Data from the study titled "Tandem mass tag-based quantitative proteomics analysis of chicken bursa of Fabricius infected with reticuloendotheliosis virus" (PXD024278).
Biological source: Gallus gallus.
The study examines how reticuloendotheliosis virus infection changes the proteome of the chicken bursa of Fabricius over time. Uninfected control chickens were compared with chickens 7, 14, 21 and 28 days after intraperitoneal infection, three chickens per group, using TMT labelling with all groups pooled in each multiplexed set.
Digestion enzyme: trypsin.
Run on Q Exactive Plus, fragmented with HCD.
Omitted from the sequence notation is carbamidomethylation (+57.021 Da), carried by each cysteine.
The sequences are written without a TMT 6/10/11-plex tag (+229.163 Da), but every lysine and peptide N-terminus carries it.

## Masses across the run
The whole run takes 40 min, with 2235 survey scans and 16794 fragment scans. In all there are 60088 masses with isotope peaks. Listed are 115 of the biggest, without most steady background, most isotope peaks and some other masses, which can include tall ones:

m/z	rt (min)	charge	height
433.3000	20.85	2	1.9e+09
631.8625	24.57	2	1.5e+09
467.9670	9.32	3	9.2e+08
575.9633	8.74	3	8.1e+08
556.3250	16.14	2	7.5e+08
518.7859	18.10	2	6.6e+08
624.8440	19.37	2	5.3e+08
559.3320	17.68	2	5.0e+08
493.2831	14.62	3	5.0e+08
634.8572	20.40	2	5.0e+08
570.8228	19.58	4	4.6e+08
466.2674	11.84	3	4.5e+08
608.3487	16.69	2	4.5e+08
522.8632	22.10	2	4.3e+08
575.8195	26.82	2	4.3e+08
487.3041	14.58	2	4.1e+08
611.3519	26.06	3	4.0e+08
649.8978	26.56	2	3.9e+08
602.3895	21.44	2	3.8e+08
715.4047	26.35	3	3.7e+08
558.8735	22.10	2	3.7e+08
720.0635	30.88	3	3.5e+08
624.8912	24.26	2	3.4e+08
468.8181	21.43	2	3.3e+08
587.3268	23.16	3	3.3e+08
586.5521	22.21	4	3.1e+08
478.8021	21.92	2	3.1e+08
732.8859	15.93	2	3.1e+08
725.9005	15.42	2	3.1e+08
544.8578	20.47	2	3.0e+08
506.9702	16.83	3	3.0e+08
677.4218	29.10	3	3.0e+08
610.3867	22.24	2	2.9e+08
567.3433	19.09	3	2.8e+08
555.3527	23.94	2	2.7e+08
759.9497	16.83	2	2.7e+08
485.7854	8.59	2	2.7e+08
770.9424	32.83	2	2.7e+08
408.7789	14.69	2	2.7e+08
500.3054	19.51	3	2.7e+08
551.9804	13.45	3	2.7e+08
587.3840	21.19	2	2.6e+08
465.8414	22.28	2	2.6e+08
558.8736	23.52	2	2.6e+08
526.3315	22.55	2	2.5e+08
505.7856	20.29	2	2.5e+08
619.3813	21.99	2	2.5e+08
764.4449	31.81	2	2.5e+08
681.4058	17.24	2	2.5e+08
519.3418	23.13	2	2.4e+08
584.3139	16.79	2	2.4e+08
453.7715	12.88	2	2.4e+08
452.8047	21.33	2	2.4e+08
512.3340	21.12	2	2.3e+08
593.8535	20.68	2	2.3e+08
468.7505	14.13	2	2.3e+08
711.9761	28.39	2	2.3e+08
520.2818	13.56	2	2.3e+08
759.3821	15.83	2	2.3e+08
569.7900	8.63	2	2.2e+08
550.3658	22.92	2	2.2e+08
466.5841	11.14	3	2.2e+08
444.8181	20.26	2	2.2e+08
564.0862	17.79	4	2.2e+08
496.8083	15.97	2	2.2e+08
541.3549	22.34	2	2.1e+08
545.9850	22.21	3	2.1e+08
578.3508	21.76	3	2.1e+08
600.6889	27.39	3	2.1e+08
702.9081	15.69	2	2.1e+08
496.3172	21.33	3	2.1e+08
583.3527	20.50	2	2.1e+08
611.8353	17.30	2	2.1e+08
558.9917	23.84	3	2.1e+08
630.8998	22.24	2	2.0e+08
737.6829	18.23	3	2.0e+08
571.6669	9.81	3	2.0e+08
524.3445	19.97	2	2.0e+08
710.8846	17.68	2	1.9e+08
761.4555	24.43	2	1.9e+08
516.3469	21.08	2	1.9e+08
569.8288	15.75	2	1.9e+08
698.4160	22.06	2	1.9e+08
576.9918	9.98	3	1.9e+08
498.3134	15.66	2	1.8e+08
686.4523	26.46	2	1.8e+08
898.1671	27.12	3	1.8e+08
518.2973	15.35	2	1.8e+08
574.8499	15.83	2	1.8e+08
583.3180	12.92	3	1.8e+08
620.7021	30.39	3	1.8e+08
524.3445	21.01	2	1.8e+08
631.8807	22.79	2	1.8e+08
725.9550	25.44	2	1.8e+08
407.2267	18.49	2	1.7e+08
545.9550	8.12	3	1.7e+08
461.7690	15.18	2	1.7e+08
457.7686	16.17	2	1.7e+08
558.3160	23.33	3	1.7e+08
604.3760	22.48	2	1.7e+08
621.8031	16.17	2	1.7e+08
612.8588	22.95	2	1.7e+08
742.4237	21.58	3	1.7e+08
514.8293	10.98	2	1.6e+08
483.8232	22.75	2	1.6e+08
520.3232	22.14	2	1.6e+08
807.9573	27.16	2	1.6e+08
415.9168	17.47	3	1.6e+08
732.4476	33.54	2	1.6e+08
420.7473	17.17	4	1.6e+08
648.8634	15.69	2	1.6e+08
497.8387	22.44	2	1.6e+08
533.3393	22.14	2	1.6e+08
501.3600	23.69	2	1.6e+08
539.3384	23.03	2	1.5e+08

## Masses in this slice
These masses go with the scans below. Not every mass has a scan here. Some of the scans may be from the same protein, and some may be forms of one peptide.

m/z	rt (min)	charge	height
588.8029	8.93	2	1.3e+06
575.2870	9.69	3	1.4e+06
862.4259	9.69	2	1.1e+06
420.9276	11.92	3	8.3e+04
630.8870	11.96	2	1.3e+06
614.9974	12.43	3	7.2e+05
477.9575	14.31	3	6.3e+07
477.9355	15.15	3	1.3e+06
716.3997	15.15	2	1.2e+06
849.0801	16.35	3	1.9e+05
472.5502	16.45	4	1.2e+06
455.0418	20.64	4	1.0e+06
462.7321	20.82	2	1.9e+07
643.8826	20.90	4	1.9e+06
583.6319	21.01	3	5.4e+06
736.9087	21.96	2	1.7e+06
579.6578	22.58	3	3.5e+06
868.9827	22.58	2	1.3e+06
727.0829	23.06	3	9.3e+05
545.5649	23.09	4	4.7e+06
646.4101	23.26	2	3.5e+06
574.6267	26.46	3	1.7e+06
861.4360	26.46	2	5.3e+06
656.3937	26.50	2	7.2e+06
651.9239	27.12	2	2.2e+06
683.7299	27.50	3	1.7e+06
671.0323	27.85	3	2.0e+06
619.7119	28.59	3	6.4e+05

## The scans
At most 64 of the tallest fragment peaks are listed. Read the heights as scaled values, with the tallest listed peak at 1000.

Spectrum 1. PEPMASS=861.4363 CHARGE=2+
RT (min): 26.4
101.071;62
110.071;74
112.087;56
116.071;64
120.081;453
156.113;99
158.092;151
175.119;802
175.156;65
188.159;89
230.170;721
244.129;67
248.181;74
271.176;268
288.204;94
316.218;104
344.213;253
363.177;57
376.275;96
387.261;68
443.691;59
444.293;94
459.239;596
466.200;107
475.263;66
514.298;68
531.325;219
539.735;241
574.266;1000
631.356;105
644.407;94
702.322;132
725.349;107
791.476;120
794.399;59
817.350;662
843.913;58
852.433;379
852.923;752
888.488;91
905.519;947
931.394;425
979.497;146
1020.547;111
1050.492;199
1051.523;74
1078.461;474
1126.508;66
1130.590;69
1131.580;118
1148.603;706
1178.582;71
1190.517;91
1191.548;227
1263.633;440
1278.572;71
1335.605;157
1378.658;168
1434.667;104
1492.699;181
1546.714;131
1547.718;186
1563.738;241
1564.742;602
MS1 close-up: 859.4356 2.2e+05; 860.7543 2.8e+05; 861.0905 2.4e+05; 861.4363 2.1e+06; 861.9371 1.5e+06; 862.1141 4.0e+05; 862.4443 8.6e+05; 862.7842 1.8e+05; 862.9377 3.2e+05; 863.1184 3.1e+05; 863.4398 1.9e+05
Peptide: NDDQDNFISGVLR [0.99]
From: TBC1 domain family member 15 (TBC1D15, A0A8V0YAM9)
Annotated peaks: 175.12 is y1; 288.20 is y2; 444.29 is y4; 531.33 is y5; 644.41 is y6; 791.48 is y7; 905.52 is y8; 1020.55 is y9; 1148.60 is y10; 1263.63 is y11; 1378.66 is y12; 344.21 is b1; 459.24 is b2; 574.27 is b3; 702.32 is b4; 817.35 is b5; 931.39 is b6; 1078.46 is b7; 1191.55 is b8; 1278.57 is b9; 1335.61 is b10; 1434.67 is b11; 158.09 is y1-NH3; 271.18 is y2-NH3; 514.30 is y5-NH3; 888.49 is y8-NH3; 1130.59 is y10-H2O; 1131.58 is y10-NH3; 316.22 is a1; 852.43 is p-H2O^2+; 852.92 is p-NH3^2+; 244.13 is internal-SGV; 101.07 is Imm-Q; 112.09 is Imm-R-NH3; 120.08 is Imm-F; 230.17 is intact tag

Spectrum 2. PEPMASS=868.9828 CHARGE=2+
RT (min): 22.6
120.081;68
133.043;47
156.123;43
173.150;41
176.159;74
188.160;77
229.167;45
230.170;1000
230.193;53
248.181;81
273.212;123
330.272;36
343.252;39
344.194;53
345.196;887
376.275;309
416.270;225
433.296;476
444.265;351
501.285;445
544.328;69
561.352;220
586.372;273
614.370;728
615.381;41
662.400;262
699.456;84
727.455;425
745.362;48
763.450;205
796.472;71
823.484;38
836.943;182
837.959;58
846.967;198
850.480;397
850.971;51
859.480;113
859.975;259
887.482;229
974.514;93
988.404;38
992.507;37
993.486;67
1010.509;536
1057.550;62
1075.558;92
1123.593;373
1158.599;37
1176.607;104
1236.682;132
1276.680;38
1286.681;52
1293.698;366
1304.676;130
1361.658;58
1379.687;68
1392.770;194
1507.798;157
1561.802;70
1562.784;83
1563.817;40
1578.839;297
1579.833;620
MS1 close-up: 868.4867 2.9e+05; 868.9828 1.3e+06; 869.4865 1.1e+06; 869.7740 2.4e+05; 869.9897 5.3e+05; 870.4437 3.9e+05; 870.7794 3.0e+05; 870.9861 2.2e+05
Peptide: DVGLLCSTTQGK [0.99]
From: Alpha-mannosidase (MAN2A1, A0A8V0Y7C8)
Annotated peaks: 376.28 is y1; 433.30 is y2; 561.35 is y3; 662.40 is y4; 763.45 is y5; 850.48 is y6; 1010.51 is y7; 1123.59 is y8; 1236.68 is y9; 1293.70 is y10; 1392.77 is y11; 345.20 is b1; 444.27 is b2; 501.29 is b3; 614.37 is b4; 727.46 is b5; 887.48 is b6; 974.51 is b7; 1075.56 is b8; 1176.61 is b9; 1304.68 is b10; 544.33 is y3-NH3; 992.51 is y7-H2O; 993.49 is y7-NH3; 1276.68 is y10-NH3; 1057.55 is b8-H2O; 1158.60 is b9-H2O; 416.27 is a2; 586.37 is a4; 699.46 is a5; 859.98 is p-H2O^2+; 133.04 is Imm-C(cam); 230.17 is intact tag

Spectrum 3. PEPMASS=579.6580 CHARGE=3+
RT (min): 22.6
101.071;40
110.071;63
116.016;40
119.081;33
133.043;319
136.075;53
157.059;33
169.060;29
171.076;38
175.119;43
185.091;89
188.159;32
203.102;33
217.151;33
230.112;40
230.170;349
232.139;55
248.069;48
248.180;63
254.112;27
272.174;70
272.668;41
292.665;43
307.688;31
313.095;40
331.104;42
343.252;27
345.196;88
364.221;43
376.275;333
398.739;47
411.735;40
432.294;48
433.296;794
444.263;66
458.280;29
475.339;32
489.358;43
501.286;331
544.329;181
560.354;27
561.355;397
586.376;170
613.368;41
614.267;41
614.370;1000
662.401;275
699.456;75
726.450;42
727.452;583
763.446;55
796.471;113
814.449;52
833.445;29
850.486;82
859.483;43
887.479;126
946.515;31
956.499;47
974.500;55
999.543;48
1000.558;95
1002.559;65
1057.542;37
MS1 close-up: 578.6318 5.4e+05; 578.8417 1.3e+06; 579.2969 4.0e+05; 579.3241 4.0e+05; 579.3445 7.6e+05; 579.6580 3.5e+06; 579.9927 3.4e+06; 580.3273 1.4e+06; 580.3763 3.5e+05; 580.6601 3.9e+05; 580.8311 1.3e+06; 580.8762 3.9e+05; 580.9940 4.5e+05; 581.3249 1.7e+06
The same neutral mass as scan 2, at another charge and at about the same time. Shared peaks include that scan's b5, b6, y1, y2, y3, y4, y5 and y6.
Peptide: DVGLLCSTTQGK [0.99]
From: Alpha-mannosidase (MAN2A1, A0A8V0Y7C8)
Annotated peaks: 376.28 is y1; 433.30 is y2; 217.15 is y2^2+; 561.36 is y3; 662.40 is y4; 763.45 is y5; 850.49 is y6; 345.20 is b1; 444.26 is b2; 501.29 is b3; 614.37 is b4; 727.45 is b5; 887.48 is b6; 544.33 is y3-NH3; 272.67 is y3-NH3^2+; 956.50 is b7-H2O; 1057.54 is b8-H2O; 586.38 is a4; 699.46 is a5; 859.48 is a6; 185.09 is internal-TT-H2O; 203.10 is internal-TT; 230.11 is internal-TQ; 248.07 is internal-CS; 101.07 is Imm-Q; 133.04 is Imm-C(cam); 230.17 is intact tag

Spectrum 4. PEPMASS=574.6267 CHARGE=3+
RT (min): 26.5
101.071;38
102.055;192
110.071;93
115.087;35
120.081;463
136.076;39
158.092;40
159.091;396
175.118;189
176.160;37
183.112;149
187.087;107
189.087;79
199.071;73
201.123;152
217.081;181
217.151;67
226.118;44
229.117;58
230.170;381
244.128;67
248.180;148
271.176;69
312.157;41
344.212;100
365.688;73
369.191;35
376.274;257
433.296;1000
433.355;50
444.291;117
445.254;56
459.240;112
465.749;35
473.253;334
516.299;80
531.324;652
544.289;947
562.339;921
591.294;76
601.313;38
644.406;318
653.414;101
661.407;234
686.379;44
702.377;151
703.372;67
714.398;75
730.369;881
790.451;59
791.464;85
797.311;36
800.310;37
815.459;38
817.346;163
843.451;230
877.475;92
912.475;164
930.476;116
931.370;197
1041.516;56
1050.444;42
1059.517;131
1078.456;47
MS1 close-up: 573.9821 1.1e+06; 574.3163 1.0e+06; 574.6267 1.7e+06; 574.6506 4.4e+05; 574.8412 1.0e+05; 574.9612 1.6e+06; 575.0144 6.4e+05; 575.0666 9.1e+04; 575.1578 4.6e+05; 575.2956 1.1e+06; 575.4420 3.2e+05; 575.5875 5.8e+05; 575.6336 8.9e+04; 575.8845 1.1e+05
Same neutral mass as scan 1, at another charge and at about the same time. Recurring here: that scan's b2, b5, b7, y1, y4, y5, y6 and y7.
Peptide: NDDQDNFISGVLR [0.99]
From: TBC1 domain family member 15 (TBC1D15, A0A8V0YAM9)
Annotated peaks: 175.12 is y1; 444.29 is y4; 531.32 is y5; 644.41 is y6; 791.46 is y7; 344.21 is b1; 459.24 is b2; 817.35 is b5; 1078.46 is b7; 158.09 is y1-NH3; 271.18 is y2-NH3; 226.12 is internal-SGV-H2O; 244.13 is internal-SGV; 101.07 is Imm-Q; 120.08 is Imm-F; 230.17 is intact tag
Another precursor seems to contribute: NEAWLSEVEGK, 3+, precursor 573.98. Ions: 376.27 is y1; 433.30 is y2; 473.25 is b2; 544.29 is b3; 562.34 is y3; 661.41 is y4; 730.37 is b4; 790.45 is y5; 843.45 is b5; 877.48 is y6

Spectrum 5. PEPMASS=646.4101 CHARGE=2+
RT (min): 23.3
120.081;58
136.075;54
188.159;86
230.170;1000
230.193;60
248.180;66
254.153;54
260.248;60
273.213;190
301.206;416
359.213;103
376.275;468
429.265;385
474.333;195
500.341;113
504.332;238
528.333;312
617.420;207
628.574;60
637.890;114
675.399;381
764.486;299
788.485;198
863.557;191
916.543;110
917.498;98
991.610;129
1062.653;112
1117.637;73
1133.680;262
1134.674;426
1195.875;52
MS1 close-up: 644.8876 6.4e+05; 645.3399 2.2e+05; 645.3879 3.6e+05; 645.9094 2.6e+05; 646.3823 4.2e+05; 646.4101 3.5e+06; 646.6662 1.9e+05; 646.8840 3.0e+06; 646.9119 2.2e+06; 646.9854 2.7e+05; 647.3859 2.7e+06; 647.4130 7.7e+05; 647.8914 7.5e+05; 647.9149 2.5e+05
Peptide: AQVFLQK [0.99]
From: ATP-dependent zinc metalloprotease YME1L1 (YME1L1, Q5ZIG8)
Annotated peaks: 376.28 is y1; 504.33 is y2; 617.42 is y3; 764.49 is y4; 863.56 is y5; 991.61 is y6; 301.21 is b1; 429.27 is b2; 528.33 is b3; 675.40 is b4; 788.49 is b5; 916.54 is b6; 273.21 is a1; 500.34 is a3; 637.89 is p-NH3^2+; 120.08 is Imm-F; 230.17 is intact tag

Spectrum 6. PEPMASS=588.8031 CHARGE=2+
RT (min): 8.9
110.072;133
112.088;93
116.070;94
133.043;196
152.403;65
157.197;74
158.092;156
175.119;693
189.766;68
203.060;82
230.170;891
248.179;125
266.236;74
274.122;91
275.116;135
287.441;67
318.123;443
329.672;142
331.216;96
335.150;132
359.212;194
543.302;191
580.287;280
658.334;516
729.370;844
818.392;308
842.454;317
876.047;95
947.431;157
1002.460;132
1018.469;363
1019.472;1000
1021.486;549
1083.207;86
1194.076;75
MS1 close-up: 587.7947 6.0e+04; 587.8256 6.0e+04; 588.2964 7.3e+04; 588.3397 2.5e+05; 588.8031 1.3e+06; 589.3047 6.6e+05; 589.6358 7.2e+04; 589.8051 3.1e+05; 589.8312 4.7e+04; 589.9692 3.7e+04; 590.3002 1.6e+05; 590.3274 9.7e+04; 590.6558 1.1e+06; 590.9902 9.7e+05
Peptide: ENNAAICR [0.98]
From: Phosphatidylinositol-3,5-bisphosphate 3-phosphatase MTMR8 (MTMR8, Q5F452)
Annotated peaks: 175.12 is y1; 335.15 is y2; 818.39 is y7; 359.21 is b1; 658.33 is b4; 729.37 is b5; 842.45 is b6; 158.09 is y1-NH3; 318.12 is y2-NH3; 331.22 is a1; 580.29 is p-NH3^2+; 274.12 is internal-IC; 112.09 is Imm-R-NH3; 133.04 is Imm-C(cam); 230.17 is intact tag

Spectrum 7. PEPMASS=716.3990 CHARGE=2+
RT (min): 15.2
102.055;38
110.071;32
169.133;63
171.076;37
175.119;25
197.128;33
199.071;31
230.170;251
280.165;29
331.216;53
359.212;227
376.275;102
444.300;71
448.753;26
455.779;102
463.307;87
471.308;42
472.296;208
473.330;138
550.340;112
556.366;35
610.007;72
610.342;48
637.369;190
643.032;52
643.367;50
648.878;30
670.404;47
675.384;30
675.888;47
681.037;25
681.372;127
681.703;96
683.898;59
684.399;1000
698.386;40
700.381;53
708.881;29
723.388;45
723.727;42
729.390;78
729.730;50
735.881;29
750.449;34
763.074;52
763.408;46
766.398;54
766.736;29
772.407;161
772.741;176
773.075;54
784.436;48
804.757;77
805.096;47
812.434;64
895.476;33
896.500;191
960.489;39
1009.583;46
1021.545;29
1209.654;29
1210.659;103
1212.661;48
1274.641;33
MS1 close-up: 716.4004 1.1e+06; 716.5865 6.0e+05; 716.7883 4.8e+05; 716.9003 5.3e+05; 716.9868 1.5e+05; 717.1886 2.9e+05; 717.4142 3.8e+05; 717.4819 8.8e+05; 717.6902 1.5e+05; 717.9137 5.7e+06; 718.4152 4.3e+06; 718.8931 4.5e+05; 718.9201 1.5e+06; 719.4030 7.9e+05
Peptide: ELPENM(+15.99)PK [0.99]
From: Decorin (DCN, P28675)
Annotated peaks: 376.28 is y1; 473.33 is y2; 359.21 is b1; 472.30 is b2; 698.39 is b4; 812.43 is b5; 556.37 is y3-CH4SO; 670.40 is y4-CH4SO; 896.50 is y6-CH4SO; 1009.58 is y7-CH4SO; 895.48 is b6-CH4SO; 331.22 is a1; 444.30 is a2; 784.44 is a5; 684.40 is p-CH4SO^2+; 102.06 is Imm-E; 230.17 is intact tag

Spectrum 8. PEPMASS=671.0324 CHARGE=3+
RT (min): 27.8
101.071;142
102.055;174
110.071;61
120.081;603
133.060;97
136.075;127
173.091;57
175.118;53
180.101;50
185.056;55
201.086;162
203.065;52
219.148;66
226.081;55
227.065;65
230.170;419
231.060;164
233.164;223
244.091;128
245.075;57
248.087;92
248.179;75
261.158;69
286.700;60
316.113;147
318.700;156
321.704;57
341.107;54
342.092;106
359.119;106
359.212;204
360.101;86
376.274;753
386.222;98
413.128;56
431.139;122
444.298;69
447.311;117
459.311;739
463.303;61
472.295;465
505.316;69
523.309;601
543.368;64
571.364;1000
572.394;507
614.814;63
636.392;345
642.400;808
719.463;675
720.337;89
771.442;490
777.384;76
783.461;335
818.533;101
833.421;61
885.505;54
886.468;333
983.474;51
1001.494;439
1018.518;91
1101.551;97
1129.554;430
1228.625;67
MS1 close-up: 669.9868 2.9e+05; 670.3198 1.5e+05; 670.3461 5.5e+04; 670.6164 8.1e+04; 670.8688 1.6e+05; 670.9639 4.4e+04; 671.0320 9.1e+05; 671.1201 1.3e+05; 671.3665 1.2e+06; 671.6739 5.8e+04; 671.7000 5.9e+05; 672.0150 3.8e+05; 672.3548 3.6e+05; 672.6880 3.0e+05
Peptide: EIVAEDDQVFLM(+15.99)K [0.99]
From: Cytoplasmic dynein 1 light intermediate chain 1 (DYNC1LI1, Q90828)
Annotated peaks: 376.27 is y1; 523.31 is y2; 636.39 is y3; 318.70 is y3^2+; 783.46 is y4; 359.21 is b1; 472.30 is b2; 571.36 is b3; 642.40 is b4; 771.44 is b5; 886.47 is b6; 1001.49 is b7; 1129.55 is b8; 1228.63 is b9; 459.31 is y2-CH4SO; 572.39 is y3-CH4SO; 286.70 is y3-CH4SO^2+; 719.46 is y4-CH4SO; 818.53 is y5-CH4SO; 444.30 is a2; 543.37 is a3; 1101.55 is a8; 173.09 is internal-AE-CO; 201.09 is internal-AE; 203.07 is internal-DD-CO; 227.07 is internal-ED-H2O; 231.06 is internal-DD; 233.16 is internal-FL-CO; 244.09 is internal-DQ; 245.08 is internal-ED; 261.16 is internal-FL; 316.11 is internal-AED; 342.09 is internal-EDD-H2O; 359.12 is internal-DDQ; 360.10 is internal-EDD; 431.14 is internal-AEDD; 101.07 is Imm-Q; 102.06 is Imm-E; 120.08 is Imm-F; 230.17 is intact tag

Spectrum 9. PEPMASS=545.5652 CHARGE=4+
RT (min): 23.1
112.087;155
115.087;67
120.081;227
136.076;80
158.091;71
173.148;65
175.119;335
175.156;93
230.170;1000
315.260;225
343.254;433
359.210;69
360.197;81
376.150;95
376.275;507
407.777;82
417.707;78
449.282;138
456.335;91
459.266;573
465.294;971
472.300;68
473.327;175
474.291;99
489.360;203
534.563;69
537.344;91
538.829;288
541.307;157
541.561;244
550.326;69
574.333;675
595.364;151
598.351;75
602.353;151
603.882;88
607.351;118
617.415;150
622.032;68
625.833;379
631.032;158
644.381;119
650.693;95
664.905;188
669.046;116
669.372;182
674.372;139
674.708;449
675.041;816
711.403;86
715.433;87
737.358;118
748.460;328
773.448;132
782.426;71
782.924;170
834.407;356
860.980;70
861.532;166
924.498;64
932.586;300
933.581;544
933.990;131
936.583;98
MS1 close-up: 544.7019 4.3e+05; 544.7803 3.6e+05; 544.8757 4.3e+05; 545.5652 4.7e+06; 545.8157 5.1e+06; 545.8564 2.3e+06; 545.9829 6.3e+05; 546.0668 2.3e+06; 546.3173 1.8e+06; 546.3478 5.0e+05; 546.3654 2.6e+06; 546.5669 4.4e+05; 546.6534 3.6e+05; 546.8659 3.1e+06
Peptide: NKLDFIRPYDVANR [0.99]
From: Proteasome subunit beta (cpsmb7, Q7ZT63)
Annotated peaks: 175.12 is y1; 360.20 is y3; 459.27 is y4; 737.36 is y6; 834.41 is y7; 417.71 is y7^2+; 625.83 is y10^2+; 407.78 is b3^2+; 465.29 is b4^2+; 538.83 is b5^2+; 595.36 is b6^2+; 449.28 is b7^3+; 860.98 is b10^2+; 574.33 is b10^3+; 607.35 is b11^3+; 631.03 is b12^3+; 669.05 is b13^3+; 158.09 is y1-NH3; 664.91 is b7-NH3^2+; 541.31 is p-NH3^4+; 376.15 is internal-PYD; 112.09 is Imm-R-NH3; 120.08 is Imm-F; 136.08 is Imm-Y; 230.17 is intact tag; 541.56 is p-NH3^4+ M+1

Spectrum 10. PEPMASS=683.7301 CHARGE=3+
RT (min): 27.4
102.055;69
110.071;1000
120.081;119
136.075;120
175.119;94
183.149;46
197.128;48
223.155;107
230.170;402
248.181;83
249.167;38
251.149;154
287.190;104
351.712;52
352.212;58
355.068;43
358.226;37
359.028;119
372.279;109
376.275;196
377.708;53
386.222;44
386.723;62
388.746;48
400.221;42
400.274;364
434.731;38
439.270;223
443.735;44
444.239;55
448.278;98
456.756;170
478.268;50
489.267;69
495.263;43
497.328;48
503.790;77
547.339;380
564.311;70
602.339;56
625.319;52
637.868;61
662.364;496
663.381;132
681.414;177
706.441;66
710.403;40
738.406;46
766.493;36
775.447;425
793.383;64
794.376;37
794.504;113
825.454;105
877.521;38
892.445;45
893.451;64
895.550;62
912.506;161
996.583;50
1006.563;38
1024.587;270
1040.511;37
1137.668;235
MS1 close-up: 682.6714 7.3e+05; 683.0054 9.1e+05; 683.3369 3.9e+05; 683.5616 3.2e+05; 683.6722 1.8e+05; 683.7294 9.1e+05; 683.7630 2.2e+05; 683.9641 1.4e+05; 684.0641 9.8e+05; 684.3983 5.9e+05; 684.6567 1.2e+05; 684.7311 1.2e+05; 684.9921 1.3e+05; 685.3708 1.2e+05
Peptide: GLPPSLTELHLDGNK [0.99]
From: Decorin (DCN, P28675)
Annotated peaks: 376.28 is y1; 547.34 is y3; 662.36 is y4; 775.45 is y5; 912.51 is y6; 456.76 is y6^2+; 825.45 is y13^2+; 287.19 is b1; 400.27 is b2; 497.33 is b3; 681.41 is b5; 794.50 is b6; 895.55 is b7; 1024.59 is b8; 1137.67 is b9; 637.87 is b10^2+; 1006.56 is b8-H2O; 372.28 is a2; 996.58 is a8; 223.16 is internal-LH-CO; 251.15 is internal-LH; 625.32 is internal-PPSLTE; 102.06 is Imm-E; 110.07 is Imm-H; 230.17 is intact tag

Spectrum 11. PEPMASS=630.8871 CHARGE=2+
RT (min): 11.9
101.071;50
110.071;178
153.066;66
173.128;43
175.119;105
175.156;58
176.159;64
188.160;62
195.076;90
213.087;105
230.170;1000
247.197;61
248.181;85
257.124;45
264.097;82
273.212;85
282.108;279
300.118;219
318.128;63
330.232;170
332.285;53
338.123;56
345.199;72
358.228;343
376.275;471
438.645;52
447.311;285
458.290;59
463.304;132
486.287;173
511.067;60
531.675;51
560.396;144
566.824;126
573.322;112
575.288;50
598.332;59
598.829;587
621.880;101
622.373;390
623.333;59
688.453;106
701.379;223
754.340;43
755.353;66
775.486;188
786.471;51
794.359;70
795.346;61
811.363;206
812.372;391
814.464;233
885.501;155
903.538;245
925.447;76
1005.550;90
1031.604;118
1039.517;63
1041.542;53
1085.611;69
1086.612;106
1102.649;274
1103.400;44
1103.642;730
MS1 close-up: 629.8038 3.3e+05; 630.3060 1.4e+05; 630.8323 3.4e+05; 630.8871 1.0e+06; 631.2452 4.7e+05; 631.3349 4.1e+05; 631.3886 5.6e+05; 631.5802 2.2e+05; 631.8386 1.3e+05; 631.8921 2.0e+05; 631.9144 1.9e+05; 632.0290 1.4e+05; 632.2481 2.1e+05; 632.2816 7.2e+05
Peptide: QQSQLAK [0.99]
From: Cytoplasmic dynein 1 light intermediate chain 1 (DYNC1LI1, Q90828)
Annotated peaks: 376.28 is y1; 447.31 is y2; 560.40 is y3; 688.45 is y4; 775.49 is y5; 903.54 is y6; 358.23 is b1; 486.29 is b2; 573.32 is b3; 701.38 is b4; 814.46 is b5; 885.50 is b6; 330.23 is a1; 458.29 is a2; 786.47 is a5; 621.88 is p-H2O^2+; 622.37 is p-NH3^2+; 101.07 is Imm-Q; 230.17 is intact tag

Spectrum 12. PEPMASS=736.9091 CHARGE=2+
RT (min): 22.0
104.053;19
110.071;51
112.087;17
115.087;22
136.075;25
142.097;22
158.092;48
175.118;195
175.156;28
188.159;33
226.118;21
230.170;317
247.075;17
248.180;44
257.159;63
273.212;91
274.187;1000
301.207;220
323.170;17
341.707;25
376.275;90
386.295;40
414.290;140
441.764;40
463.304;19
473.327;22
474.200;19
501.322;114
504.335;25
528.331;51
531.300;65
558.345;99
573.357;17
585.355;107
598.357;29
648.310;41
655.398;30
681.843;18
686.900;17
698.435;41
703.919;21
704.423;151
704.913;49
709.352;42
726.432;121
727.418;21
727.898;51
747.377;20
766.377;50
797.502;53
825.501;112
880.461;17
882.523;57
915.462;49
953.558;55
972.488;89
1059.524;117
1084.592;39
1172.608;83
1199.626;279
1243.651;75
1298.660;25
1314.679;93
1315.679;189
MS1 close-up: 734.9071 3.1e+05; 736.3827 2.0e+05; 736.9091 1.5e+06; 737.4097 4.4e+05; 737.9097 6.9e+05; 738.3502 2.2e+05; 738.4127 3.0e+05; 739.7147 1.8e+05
Peptide: ALSGPAVGAMDVR [0.99]
From: Nucleoporin NUP53 (NUP35, A0A8V0Y885)
Annotated peaks: 175.12 is y1; 274.19 is y2; 648.31 is y6; 747.38 is y7; 915.46 is y9; 972.49 is y10; 1059.52 is y11; 1172.61 is y12; 301.21 is b1; 414.29 is b2; 501.32 is b3; 558.35 is b4; 655.40 is b5; 726.43 is b6; 825.50 is b7; 882.52 is b8; 953.56 is b9; 1084.59 is b10; 1199.63 is b11; 158.09 is y1-NH3; 257.16 is y2-NH3; 273.21 is a1; 386.30 is a2; 473.33 is a3; 698.44 is a6; 797.50 is a7; 727.90 is p-H2O^2+; 226.12 is internal-GPA; 247.08 is internal-MD; 104.05 is Imm-M; 112.09 is Imm-R-NH3; 230.17 is intact tag

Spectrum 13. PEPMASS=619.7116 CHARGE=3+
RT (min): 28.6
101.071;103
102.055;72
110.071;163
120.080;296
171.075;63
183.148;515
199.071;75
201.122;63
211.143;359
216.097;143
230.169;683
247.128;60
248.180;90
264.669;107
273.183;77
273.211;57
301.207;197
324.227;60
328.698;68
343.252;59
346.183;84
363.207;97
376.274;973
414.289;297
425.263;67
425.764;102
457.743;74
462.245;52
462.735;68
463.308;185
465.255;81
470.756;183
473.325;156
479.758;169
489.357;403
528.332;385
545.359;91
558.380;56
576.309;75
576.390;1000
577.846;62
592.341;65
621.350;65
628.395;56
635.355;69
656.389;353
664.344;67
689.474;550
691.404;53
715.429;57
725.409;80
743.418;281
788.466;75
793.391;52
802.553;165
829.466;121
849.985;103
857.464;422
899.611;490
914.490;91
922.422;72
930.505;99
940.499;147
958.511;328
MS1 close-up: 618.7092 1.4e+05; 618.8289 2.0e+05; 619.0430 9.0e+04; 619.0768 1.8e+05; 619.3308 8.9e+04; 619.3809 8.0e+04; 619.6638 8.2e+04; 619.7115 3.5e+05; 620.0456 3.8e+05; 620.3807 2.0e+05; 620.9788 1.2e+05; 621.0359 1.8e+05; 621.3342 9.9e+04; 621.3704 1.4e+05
Peptide: ALNQSNTPLLSLK [0.99]
From: Voltage-dependent calcium channel protein TPC1 (CATSPER4, E1BQ97)
Annotated peaks: 376.27 is y1; 489.36 is y2; 576.39 is y3; 689.47 is y4; 802.55 is y5; 899.61 is y6; 301.21 is b1; 414.29 is b2; 528.33 is b3; 656.39 is b4; 743.42 is b5; 857.46 is b6; 958.51 is b7; 558.38 is y3-H2O; 725.41 is b5-H2O; 940.50 is b7-H2O; 273.21 is a1; 628.40 is a4; 715.43 is a5; 829.47 is a6; 183.15 is internal-PL-CO; 201.12 is internal-LS; 211.14 is internal-PL; 216.10 is internal-QS; 324.23 is internal-PLL; 101.07 is Imm-Q; 230.17 is intact tag

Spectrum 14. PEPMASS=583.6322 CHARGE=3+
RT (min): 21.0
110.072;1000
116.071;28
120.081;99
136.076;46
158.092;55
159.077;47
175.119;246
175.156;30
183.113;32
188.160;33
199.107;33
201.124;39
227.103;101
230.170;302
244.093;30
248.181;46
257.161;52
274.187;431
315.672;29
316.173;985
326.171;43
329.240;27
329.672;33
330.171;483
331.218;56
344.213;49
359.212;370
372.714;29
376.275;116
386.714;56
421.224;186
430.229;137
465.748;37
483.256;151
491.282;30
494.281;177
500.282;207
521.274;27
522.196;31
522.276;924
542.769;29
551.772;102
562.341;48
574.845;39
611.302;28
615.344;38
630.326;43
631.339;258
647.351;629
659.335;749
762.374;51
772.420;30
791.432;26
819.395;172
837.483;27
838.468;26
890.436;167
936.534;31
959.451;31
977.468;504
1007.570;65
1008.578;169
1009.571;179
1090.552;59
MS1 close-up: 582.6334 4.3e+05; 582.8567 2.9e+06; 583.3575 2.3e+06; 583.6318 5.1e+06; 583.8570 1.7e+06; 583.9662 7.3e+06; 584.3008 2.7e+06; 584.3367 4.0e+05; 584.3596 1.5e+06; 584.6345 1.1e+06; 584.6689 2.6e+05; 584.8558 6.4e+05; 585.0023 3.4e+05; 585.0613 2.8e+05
Peptide: EYHISAGDFPEVR [0.99]
From: EH domain containing 4 (EHD4, F1NV47)
Annotated peaks: 175.12 is y1; 274.19 is y2; 500.28 is y4; 647.35 is y5; 762.37 is y6; 819.40 is y7; 890.44 is y8; 977.47 is y9; 1090.55 is y10; 359.21 is b1; 522.28 is b2; 659.34 is b3; 330.17 is b3^2+; 772.42 is b4; 386.71 is b4^2+; 430.23 is b5^2+; 465.75 is b6^2+; 551.77 is b8^2+; 158.09 is y1-NH3; 257.16 is y2-NH3; 483.26 is y4-NH3; 630.33 is y5-NH3; 959.45 is y9-H2O; 421.22 is b5-H2O^2+; 542.77 is b8-H2O^2+; 331.22 is a1; 494.28 is a2; 631.34 is a3; 159.08 is internal-SA; 183.11 is internal-IS-H2O; 199.11 is internal-PE-CO; 201.12 is internal-IS; 227.10 is internal-PE; 244.09 is internal-AGD; 326.17 is internal-PEV; 110.07 is Imm-H; 120.08 is Imm-F; 136.08 is Imm-Y; 230.17 is intact tag

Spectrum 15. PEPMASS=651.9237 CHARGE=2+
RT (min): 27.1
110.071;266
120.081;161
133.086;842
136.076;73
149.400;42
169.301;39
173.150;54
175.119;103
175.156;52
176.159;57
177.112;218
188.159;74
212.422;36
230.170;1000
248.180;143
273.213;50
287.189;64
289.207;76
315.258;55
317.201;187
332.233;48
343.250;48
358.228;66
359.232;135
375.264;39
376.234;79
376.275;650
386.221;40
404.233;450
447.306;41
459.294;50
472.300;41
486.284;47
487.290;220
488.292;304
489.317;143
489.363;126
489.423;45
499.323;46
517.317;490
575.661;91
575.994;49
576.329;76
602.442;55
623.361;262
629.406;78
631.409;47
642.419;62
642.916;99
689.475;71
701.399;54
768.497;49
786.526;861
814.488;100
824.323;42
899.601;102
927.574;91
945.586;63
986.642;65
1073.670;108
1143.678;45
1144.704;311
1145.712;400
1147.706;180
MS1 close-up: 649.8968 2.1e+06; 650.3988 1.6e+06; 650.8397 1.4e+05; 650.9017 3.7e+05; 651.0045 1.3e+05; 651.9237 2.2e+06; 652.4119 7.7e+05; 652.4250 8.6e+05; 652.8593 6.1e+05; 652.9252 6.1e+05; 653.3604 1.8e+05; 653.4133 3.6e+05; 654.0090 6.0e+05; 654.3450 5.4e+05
Peptide: SSLPSLLK [0.85]; alternatively SSLPSLIK [0.15]
I/L variants: identical fragment masses.
From: ATP-dependent zinc metalloprotease YME1L1 (YME1L1, Q5ZIG8)
Annotated peaks (best match): 376.28 is y1; 489.36 is y2; 602.44 is y3; 689.48 is y4; 786.53 is y5; 899.60 is y6; 986.64 is y7; 317.20 is b1; 404.23 is b2; 517.32 is b3; 701.40 is b5; 814.49 is b6; 927.57 is b7; 386.22 is b2-H2O; 289.21 is a1; 376.23 is a2; 489.32 is a3; 642.92 is p-H2O^2+; 230.17 is intact tag

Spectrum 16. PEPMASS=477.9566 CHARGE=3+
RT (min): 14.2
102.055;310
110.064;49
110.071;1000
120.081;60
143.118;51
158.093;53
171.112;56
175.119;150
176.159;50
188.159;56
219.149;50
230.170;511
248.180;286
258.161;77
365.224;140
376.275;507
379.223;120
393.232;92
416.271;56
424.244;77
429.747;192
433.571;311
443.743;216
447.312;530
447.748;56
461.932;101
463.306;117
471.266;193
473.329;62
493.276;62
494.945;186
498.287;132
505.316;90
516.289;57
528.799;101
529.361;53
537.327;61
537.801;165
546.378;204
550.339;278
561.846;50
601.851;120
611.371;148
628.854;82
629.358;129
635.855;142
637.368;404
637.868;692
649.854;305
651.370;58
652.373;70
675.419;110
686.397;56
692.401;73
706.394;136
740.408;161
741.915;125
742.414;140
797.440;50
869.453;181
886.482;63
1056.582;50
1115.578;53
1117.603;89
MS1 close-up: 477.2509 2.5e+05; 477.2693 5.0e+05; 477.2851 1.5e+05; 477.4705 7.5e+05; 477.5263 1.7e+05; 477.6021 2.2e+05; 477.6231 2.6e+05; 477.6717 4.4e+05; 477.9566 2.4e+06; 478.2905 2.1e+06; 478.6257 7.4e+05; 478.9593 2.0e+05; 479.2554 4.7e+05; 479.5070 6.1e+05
Peptide: ERLEEVAK [0.99]
From: ADP-ribosylhydrolase ARH1 (ADPRH, A0A8V0XTA2)
Annotated peaks: 376.28 is y1; 447.31 is y2; 546.38 is y3; 675.42 is y4; 537.33 is y7^2+; 258.16 is b2^2+; 379.22 is b4^2+; 886.48 is b5; 443.74 is b5^2+; 493.28 is b6^2+; 1056.58 is b7; 528.80 is b7^2+; 529.36 is y3-NH3; 498.29 is b2-NH3; 611.37 is b3-NH3; 740.41 is b4-NH3; 869.45 is b5-NH3; 102.06 is Imm-E; 230.17 is intact tag

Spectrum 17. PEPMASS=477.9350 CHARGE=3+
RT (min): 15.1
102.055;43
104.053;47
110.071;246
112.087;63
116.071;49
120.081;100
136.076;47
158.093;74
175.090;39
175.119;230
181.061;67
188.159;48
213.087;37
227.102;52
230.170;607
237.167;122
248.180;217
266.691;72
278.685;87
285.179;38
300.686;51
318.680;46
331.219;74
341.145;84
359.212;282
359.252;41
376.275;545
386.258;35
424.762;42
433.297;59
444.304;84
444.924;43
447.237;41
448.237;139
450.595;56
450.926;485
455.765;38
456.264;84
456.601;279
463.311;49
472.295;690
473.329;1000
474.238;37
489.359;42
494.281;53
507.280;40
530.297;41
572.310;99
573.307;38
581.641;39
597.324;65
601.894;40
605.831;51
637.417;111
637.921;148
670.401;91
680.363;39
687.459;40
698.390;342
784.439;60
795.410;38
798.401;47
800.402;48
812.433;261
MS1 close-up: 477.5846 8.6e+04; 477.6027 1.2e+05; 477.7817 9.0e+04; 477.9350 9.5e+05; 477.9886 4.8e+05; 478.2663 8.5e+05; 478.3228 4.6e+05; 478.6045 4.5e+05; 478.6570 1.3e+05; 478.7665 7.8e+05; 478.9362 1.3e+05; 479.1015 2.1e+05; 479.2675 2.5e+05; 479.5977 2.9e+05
Same neutral mass as scan 7, at another charge and at about the same time. Recurring here: scan 7's b1, b2, b4, b5, y1 and y2.
Peptide: ELPENM(+15.99)PK [0.99]
From: Decorin (DCN, P28675)
Annotated peaks: 376.28 is y1; 473.33 is y2; 237.17 is y2^2+; 359.21 is b1; 472.30 is b2; 698.39 is b4; 812.43 is b5; 359.25 is y1-NH3; 795.41 is b5-NH3; 331.22 is a1; 444.30 is a2; 670.40 is a4; 784.44 is a5; 456.60 is p-CH4SO^3+; 227.10 is internal-PE; 341.15 is internal-PEN; 102.06 is Imm-E; 104.05 is Imm-M; 230.17 is intact tag

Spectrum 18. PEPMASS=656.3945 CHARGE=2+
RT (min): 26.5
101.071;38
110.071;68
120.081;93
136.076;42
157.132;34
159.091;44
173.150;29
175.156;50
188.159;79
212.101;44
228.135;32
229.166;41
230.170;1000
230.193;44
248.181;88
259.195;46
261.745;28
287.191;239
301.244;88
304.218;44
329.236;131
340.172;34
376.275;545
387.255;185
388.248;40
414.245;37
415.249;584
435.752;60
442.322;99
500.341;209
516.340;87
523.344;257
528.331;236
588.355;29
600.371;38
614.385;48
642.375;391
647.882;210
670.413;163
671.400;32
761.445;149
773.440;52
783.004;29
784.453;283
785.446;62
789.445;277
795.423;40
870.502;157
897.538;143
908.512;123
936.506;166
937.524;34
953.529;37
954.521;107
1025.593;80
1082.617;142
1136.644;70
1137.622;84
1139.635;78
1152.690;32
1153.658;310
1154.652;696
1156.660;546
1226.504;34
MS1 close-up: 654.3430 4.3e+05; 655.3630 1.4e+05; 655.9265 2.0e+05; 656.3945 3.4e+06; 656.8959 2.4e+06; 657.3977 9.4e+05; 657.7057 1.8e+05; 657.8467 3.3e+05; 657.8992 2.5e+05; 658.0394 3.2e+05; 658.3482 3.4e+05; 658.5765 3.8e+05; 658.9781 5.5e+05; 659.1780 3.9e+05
Peptide: GQINFFK [0.99]
From: DCC-interacting protein 13-beta (APPL2, A0A8V0YBR8)
Annotated peaks: 376.28 is y1; 523.34 is y2; 670.41 is y3; 784.45 is y4; 897.54 is y5; 1025.59 is y6; 287.19 is b1; 415.25 is b2; 528.33 is b3; 642.38 is b4; 789.45 is b5; 936.51 is b6; 259.20 is a1; 387.26 is a2; 500.34 is a3; 614.39 is a4; 761.45 is a5; 908.51 is a6; 647.88 is p-NH3^2+; 228.14 is internal-IN; 101.07 is Imm-Q; 120.08 is Imm-F; 230.17 is intact tag

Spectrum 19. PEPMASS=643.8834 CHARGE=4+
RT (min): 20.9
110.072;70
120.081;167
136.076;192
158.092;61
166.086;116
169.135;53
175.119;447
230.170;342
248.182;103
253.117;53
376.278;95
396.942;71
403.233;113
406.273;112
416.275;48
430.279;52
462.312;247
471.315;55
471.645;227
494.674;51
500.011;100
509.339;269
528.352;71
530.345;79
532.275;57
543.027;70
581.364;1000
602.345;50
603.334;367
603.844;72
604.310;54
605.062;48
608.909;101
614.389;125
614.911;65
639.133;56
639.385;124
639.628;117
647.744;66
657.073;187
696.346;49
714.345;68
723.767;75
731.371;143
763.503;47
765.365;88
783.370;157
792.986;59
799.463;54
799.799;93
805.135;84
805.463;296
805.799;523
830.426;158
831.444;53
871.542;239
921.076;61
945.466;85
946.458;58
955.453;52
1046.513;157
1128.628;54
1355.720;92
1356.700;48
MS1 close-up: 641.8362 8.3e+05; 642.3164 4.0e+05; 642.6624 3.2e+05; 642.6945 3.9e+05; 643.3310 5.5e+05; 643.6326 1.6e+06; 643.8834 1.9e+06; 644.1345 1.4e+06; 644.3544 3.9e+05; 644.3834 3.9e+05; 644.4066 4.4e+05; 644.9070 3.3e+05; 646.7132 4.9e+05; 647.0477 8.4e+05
Peptide: KSGQKPVLTDVQAELDR isolated at M+1 [0.99]
From: Cytoplasmic dynein 1 light intermediate chain 1 (DYNC1LI1, Q90828)
Annotated peaks: 175.12 is y1; 403.23 is y3; 532.28 is y4; 731.37 is y6; 830.43 is y7; 945.47 is y8; 1046.51 is y9; 1355.72 is y12; 430.28 is b4^2+; 608.91 is b5^2+; 406.27 is b5^3+; 471.65 is b7^3+; 763.50 is b8^2+; 509.34 is b8^3+; 543.03 is b9^3+; 871.54 is b10^2+; 581.36 is b10^3+; 921.08 is b11^2+; 614.39 is b11^3+; 657.07 is b12^3+; 723.77 is b14^3+; 799.80 is b16^3+; 158.09 is y1-NH3; 714.35 is y6-NH3; 639.13 is p-H2O^4+; 639.39 is p-NH3^4+; 230.17 is intact tag

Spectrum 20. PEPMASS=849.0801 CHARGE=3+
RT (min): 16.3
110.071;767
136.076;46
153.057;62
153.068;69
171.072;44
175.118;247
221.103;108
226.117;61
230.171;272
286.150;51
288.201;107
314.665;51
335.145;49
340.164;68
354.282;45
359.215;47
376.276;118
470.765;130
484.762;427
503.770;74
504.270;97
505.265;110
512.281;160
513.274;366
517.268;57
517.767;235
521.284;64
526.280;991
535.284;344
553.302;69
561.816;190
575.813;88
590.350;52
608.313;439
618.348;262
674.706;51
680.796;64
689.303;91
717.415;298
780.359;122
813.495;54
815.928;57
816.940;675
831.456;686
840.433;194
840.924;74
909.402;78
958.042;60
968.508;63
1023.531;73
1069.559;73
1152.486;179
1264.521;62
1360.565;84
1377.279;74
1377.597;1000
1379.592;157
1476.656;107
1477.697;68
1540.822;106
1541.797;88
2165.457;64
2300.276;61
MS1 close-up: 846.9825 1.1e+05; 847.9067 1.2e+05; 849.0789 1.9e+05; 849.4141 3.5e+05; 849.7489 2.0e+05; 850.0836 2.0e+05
Peptide: SMGLVNHTVPQNEEGDAAYQR [0.99]
From: Enoyl-CoA hydratase domain containing 2 (ECHDC2, F1NSS6)
Annotated peaks: 175.12 is y1; 608.31 is y5; 780.36 is y7; 909.40 is y8; 1152.49 is y10; 1377.60 is y12; 689.30 is y12^2+; 1476.66 is y13; 505.27 is b3; 618.35 is b4; 717.42 is b5; 831.46 is b6; 968.51 is b7; 484.76 is b7^2+; 1069.56 is b8; 535.28 is b8^2+; 286.15 is y2-NH3; 1360.57 is y12-NH3; 680.80 is y12-NH3^2+; 526.28 is b8-H2O^2+; 575.81 is b9-H2O^2+; 590.35 is a4; 226.12 is internal-PQ; 110.07 is Imm-H; 136.08 is Imm-Y; 230.17 is intact tag

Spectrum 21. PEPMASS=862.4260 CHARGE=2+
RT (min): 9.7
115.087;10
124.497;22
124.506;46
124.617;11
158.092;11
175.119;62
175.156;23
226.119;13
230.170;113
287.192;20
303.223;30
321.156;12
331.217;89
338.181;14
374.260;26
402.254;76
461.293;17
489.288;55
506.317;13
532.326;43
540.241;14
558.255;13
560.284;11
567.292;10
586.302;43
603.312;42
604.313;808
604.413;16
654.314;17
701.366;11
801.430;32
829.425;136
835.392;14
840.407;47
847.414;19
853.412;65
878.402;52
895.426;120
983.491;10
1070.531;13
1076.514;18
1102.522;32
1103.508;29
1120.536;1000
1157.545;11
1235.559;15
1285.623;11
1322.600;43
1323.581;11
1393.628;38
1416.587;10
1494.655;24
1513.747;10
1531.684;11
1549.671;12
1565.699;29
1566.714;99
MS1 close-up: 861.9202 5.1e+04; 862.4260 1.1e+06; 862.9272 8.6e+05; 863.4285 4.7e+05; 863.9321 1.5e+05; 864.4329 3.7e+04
Peptide: TASDPQPGSSQTYR [0.99]
From: Transmembrane protein 59 (RCJMB04_5n16, Q5ZLJ8)
Annotated peaks: 175.12 is y1; 338.18 is y2; 567.29 is y4; 654.31 is y5; 895.43 is y8; 1120.54 is y10; 1235.56 is y11; 1322.60 is y12; 1393.63 is y13; 331.22 is b1; 402.25 is b2; 489.29 is b3; 604.31 is b4; 701.37 is b5; 829.43 is b6; 983.49 is b8; 1070.53 is b9; 1285.62 is b11; 158.09 is y1-NH3; 321.16 is y2-NH3; 878.40 is y8-NH3; 1102.52 is y10-H2O; 1103.51 is y10-NH3; 586.30 is b4-H2O; 303.22 is a1; 374.26 is a2; 461.29 is a3; 801.43 is a6; 853.41 is p-H2O^2+; 226.12 is internal-PQ; 558.26 is internal-PGSSQT; 230.17 is intact tag

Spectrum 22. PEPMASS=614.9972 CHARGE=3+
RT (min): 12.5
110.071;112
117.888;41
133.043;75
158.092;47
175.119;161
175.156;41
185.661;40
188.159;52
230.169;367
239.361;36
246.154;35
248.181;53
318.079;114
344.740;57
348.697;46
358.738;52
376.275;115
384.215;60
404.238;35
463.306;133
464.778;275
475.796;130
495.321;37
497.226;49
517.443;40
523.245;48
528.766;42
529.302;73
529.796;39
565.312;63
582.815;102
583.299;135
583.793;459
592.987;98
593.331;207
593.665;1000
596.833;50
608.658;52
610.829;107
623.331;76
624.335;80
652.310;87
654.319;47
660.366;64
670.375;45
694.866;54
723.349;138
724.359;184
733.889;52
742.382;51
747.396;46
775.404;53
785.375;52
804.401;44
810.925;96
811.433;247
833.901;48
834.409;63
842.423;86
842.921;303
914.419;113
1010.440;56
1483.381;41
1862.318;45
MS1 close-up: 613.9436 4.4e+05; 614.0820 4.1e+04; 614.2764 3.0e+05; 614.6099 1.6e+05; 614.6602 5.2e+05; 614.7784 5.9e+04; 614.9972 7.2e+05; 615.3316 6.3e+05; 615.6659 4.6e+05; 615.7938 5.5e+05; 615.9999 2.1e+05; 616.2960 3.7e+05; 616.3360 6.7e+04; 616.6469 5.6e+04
Peptide: EKPDEYVSSSSR isolated at M+1 [0.90]
From: BRD4 interacting chromatin remodeling complex associated protein (BICRA, A0A8V0YEZ5)
Annotated peaks: 175.12 is y1; 523.25 is y5; 785.38 is y7; 914.42 is y8; 742.38 is y11^2+; 358.74 is b2^2+; 464.78 is b4^2+; 529.30 is b5^2+; 610.83 is b6^2+; 660.37 is b7^2+; 747.40 is b9^2+; 158.09 is y1-NH3; 608.66 is p-H2O^3+; 230.17 is intact tag

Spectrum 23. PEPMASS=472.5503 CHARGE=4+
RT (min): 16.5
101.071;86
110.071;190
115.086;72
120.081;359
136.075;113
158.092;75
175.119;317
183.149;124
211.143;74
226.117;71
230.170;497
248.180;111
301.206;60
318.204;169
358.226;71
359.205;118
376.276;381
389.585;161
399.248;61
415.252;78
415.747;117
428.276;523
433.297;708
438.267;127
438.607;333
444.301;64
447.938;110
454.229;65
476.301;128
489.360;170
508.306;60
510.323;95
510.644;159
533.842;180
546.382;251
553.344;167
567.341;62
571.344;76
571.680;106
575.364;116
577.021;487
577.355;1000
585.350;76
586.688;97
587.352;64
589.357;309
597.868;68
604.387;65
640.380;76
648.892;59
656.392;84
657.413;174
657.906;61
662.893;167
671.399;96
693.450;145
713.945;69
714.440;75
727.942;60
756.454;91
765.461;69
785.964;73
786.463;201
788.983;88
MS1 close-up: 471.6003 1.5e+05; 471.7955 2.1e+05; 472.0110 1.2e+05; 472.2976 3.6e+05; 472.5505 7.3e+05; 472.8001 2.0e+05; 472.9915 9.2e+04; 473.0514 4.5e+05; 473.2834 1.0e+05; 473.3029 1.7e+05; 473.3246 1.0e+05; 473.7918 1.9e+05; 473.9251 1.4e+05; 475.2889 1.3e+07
Peptide: EKRPPQFIGK [0.99]
From: Enoyl-CoA hydratase domain containing 2 (ECHDC2, F1NSS6)
Annotated peaks: 376.28 is y1; 433.30 is y2; 546.38 is y3; 693.45 is y4; 508.31 is y7^2+; 510.32 is y9^3+; 359.21 is b1; 533.84 is b5^2+; 597.87 is b6^2+; 671.40 is b7^2+; 447.94 is b7^3+; 727.94 is b8^2+; 756.45 is b9^2+; 428.28 is b3-NH3^2+; 476.30 is b4-H2O^2+; 589.36 is b6-NH3^2+; 662.89 is b7-NH3^2+; 101.07 is Imm-Q; 120.08 is Imm-F; 230.17 is intact tag

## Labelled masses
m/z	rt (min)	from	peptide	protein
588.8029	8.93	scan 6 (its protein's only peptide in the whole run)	ENNAAICR	MTMR8 (rests on one peptide)
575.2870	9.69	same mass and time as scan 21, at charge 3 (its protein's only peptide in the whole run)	TASDPQPGSSQTYR	Transmembrane protein 59 (Q5ZLJ8) (rests on one peptide)
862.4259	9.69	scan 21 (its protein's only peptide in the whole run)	TASDPQPGSSQTYR	Transmembrane protein 59 (Q5ZLJ8) (rests on one peptide)
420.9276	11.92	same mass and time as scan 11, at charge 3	QQSQLAK	DYNC1LI1
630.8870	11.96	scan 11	QQSQLAK	DYNC1LI1
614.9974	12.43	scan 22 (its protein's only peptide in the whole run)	EKPDEYVSSSSR isolated at M+1	BICRA (rests on one peptide)
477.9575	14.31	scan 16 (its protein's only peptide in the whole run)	ERLEEVAK	ADPRH (rests on one peptide)
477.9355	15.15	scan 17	ELPENM(+15.99)PK	DCN
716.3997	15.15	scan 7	ELPENM(+15.99)PK	DCN
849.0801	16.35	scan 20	SMGLVNHTVPQNEEGDAAYQR	ECHDC2
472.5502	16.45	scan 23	EKRPPQFIGK	ECHDC2
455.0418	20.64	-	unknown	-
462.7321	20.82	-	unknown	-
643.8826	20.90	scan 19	KSGQKPVLTDVQAELDR isolated at M+1	DYNC1LI1
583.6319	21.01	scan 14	EYHISAGDFPEVR	EHD4
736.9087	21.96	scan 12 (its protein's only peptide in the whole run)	ALSGPAVGAMDVR	NUP35 (rests on one peptide)
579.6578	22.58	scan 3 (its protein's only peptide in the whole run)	DVGLLCSTTQGK	MAN2A1 (rests on one peptide)
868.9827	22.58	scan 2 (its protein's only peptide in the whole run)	DVGLLCSTTQGK	MAN2A1 (rests on one peptide)
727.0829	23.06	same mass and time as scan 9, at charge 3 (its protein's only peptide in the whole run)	NKLDFIRPYDVANR	cpsmb7 (rests on one peptide)
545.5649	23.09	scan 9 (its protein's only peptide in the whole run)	NKLDFIRPYDVANR	cpsmb7 (rests on one peptide)
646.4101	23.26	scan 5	AQVFLQK	YME1L1
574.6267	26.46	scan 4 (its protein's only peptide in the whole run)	NDDQDNFISGVLR	TBC1D15 (rests on one peptide)
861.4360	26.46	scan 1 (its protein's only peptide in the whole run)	NDDQDNFISGVLR	TBC1D15 (rests on one peptide)
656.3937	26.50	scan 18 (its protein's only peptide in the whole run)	GQINFFK	APPL2 (rests on one peptide)
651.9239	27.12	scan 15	SSLPSLLK	YME1L1
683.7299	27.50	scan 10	GLPPSLTELHLDGNK	DCN
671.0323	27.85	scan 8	EIVAEDDQVFLM(+15.99)K	DYNC1LI1
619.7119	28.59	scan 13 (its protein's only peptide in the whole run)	ALNQSNTPLLSLK	CATSPER4 (rests on one peptide)

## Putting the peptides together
- Scans 5 and 15: 2 peptides of ATP-dependent zinc metalloprotease YME1L1 (YME1L1, Q5ZIG8). These scans cover residues 171-178 and 220-226 of its 722 residues.
- Scans 7, 10 and 17: 2 peptides of Decorin (DCN, P28675). These scans cover residues 141-148 and 216-230 of its 357 residues.
- Scans 8, 11 and 19: 3 peptides of Cytoplasmic dynein 1 light intermediate chain 1 (DYNC1LI1, Q90828). These scans cover residues 356-375 and 477-493 of its 515 residues.
- Scans 20 and 23: 2 peptides of Enoyl-CoA hydratase domain containing 2 (ECHDC2, F1NSS6). These scans cover residues 197-217 and 277-286 of its 286 residues.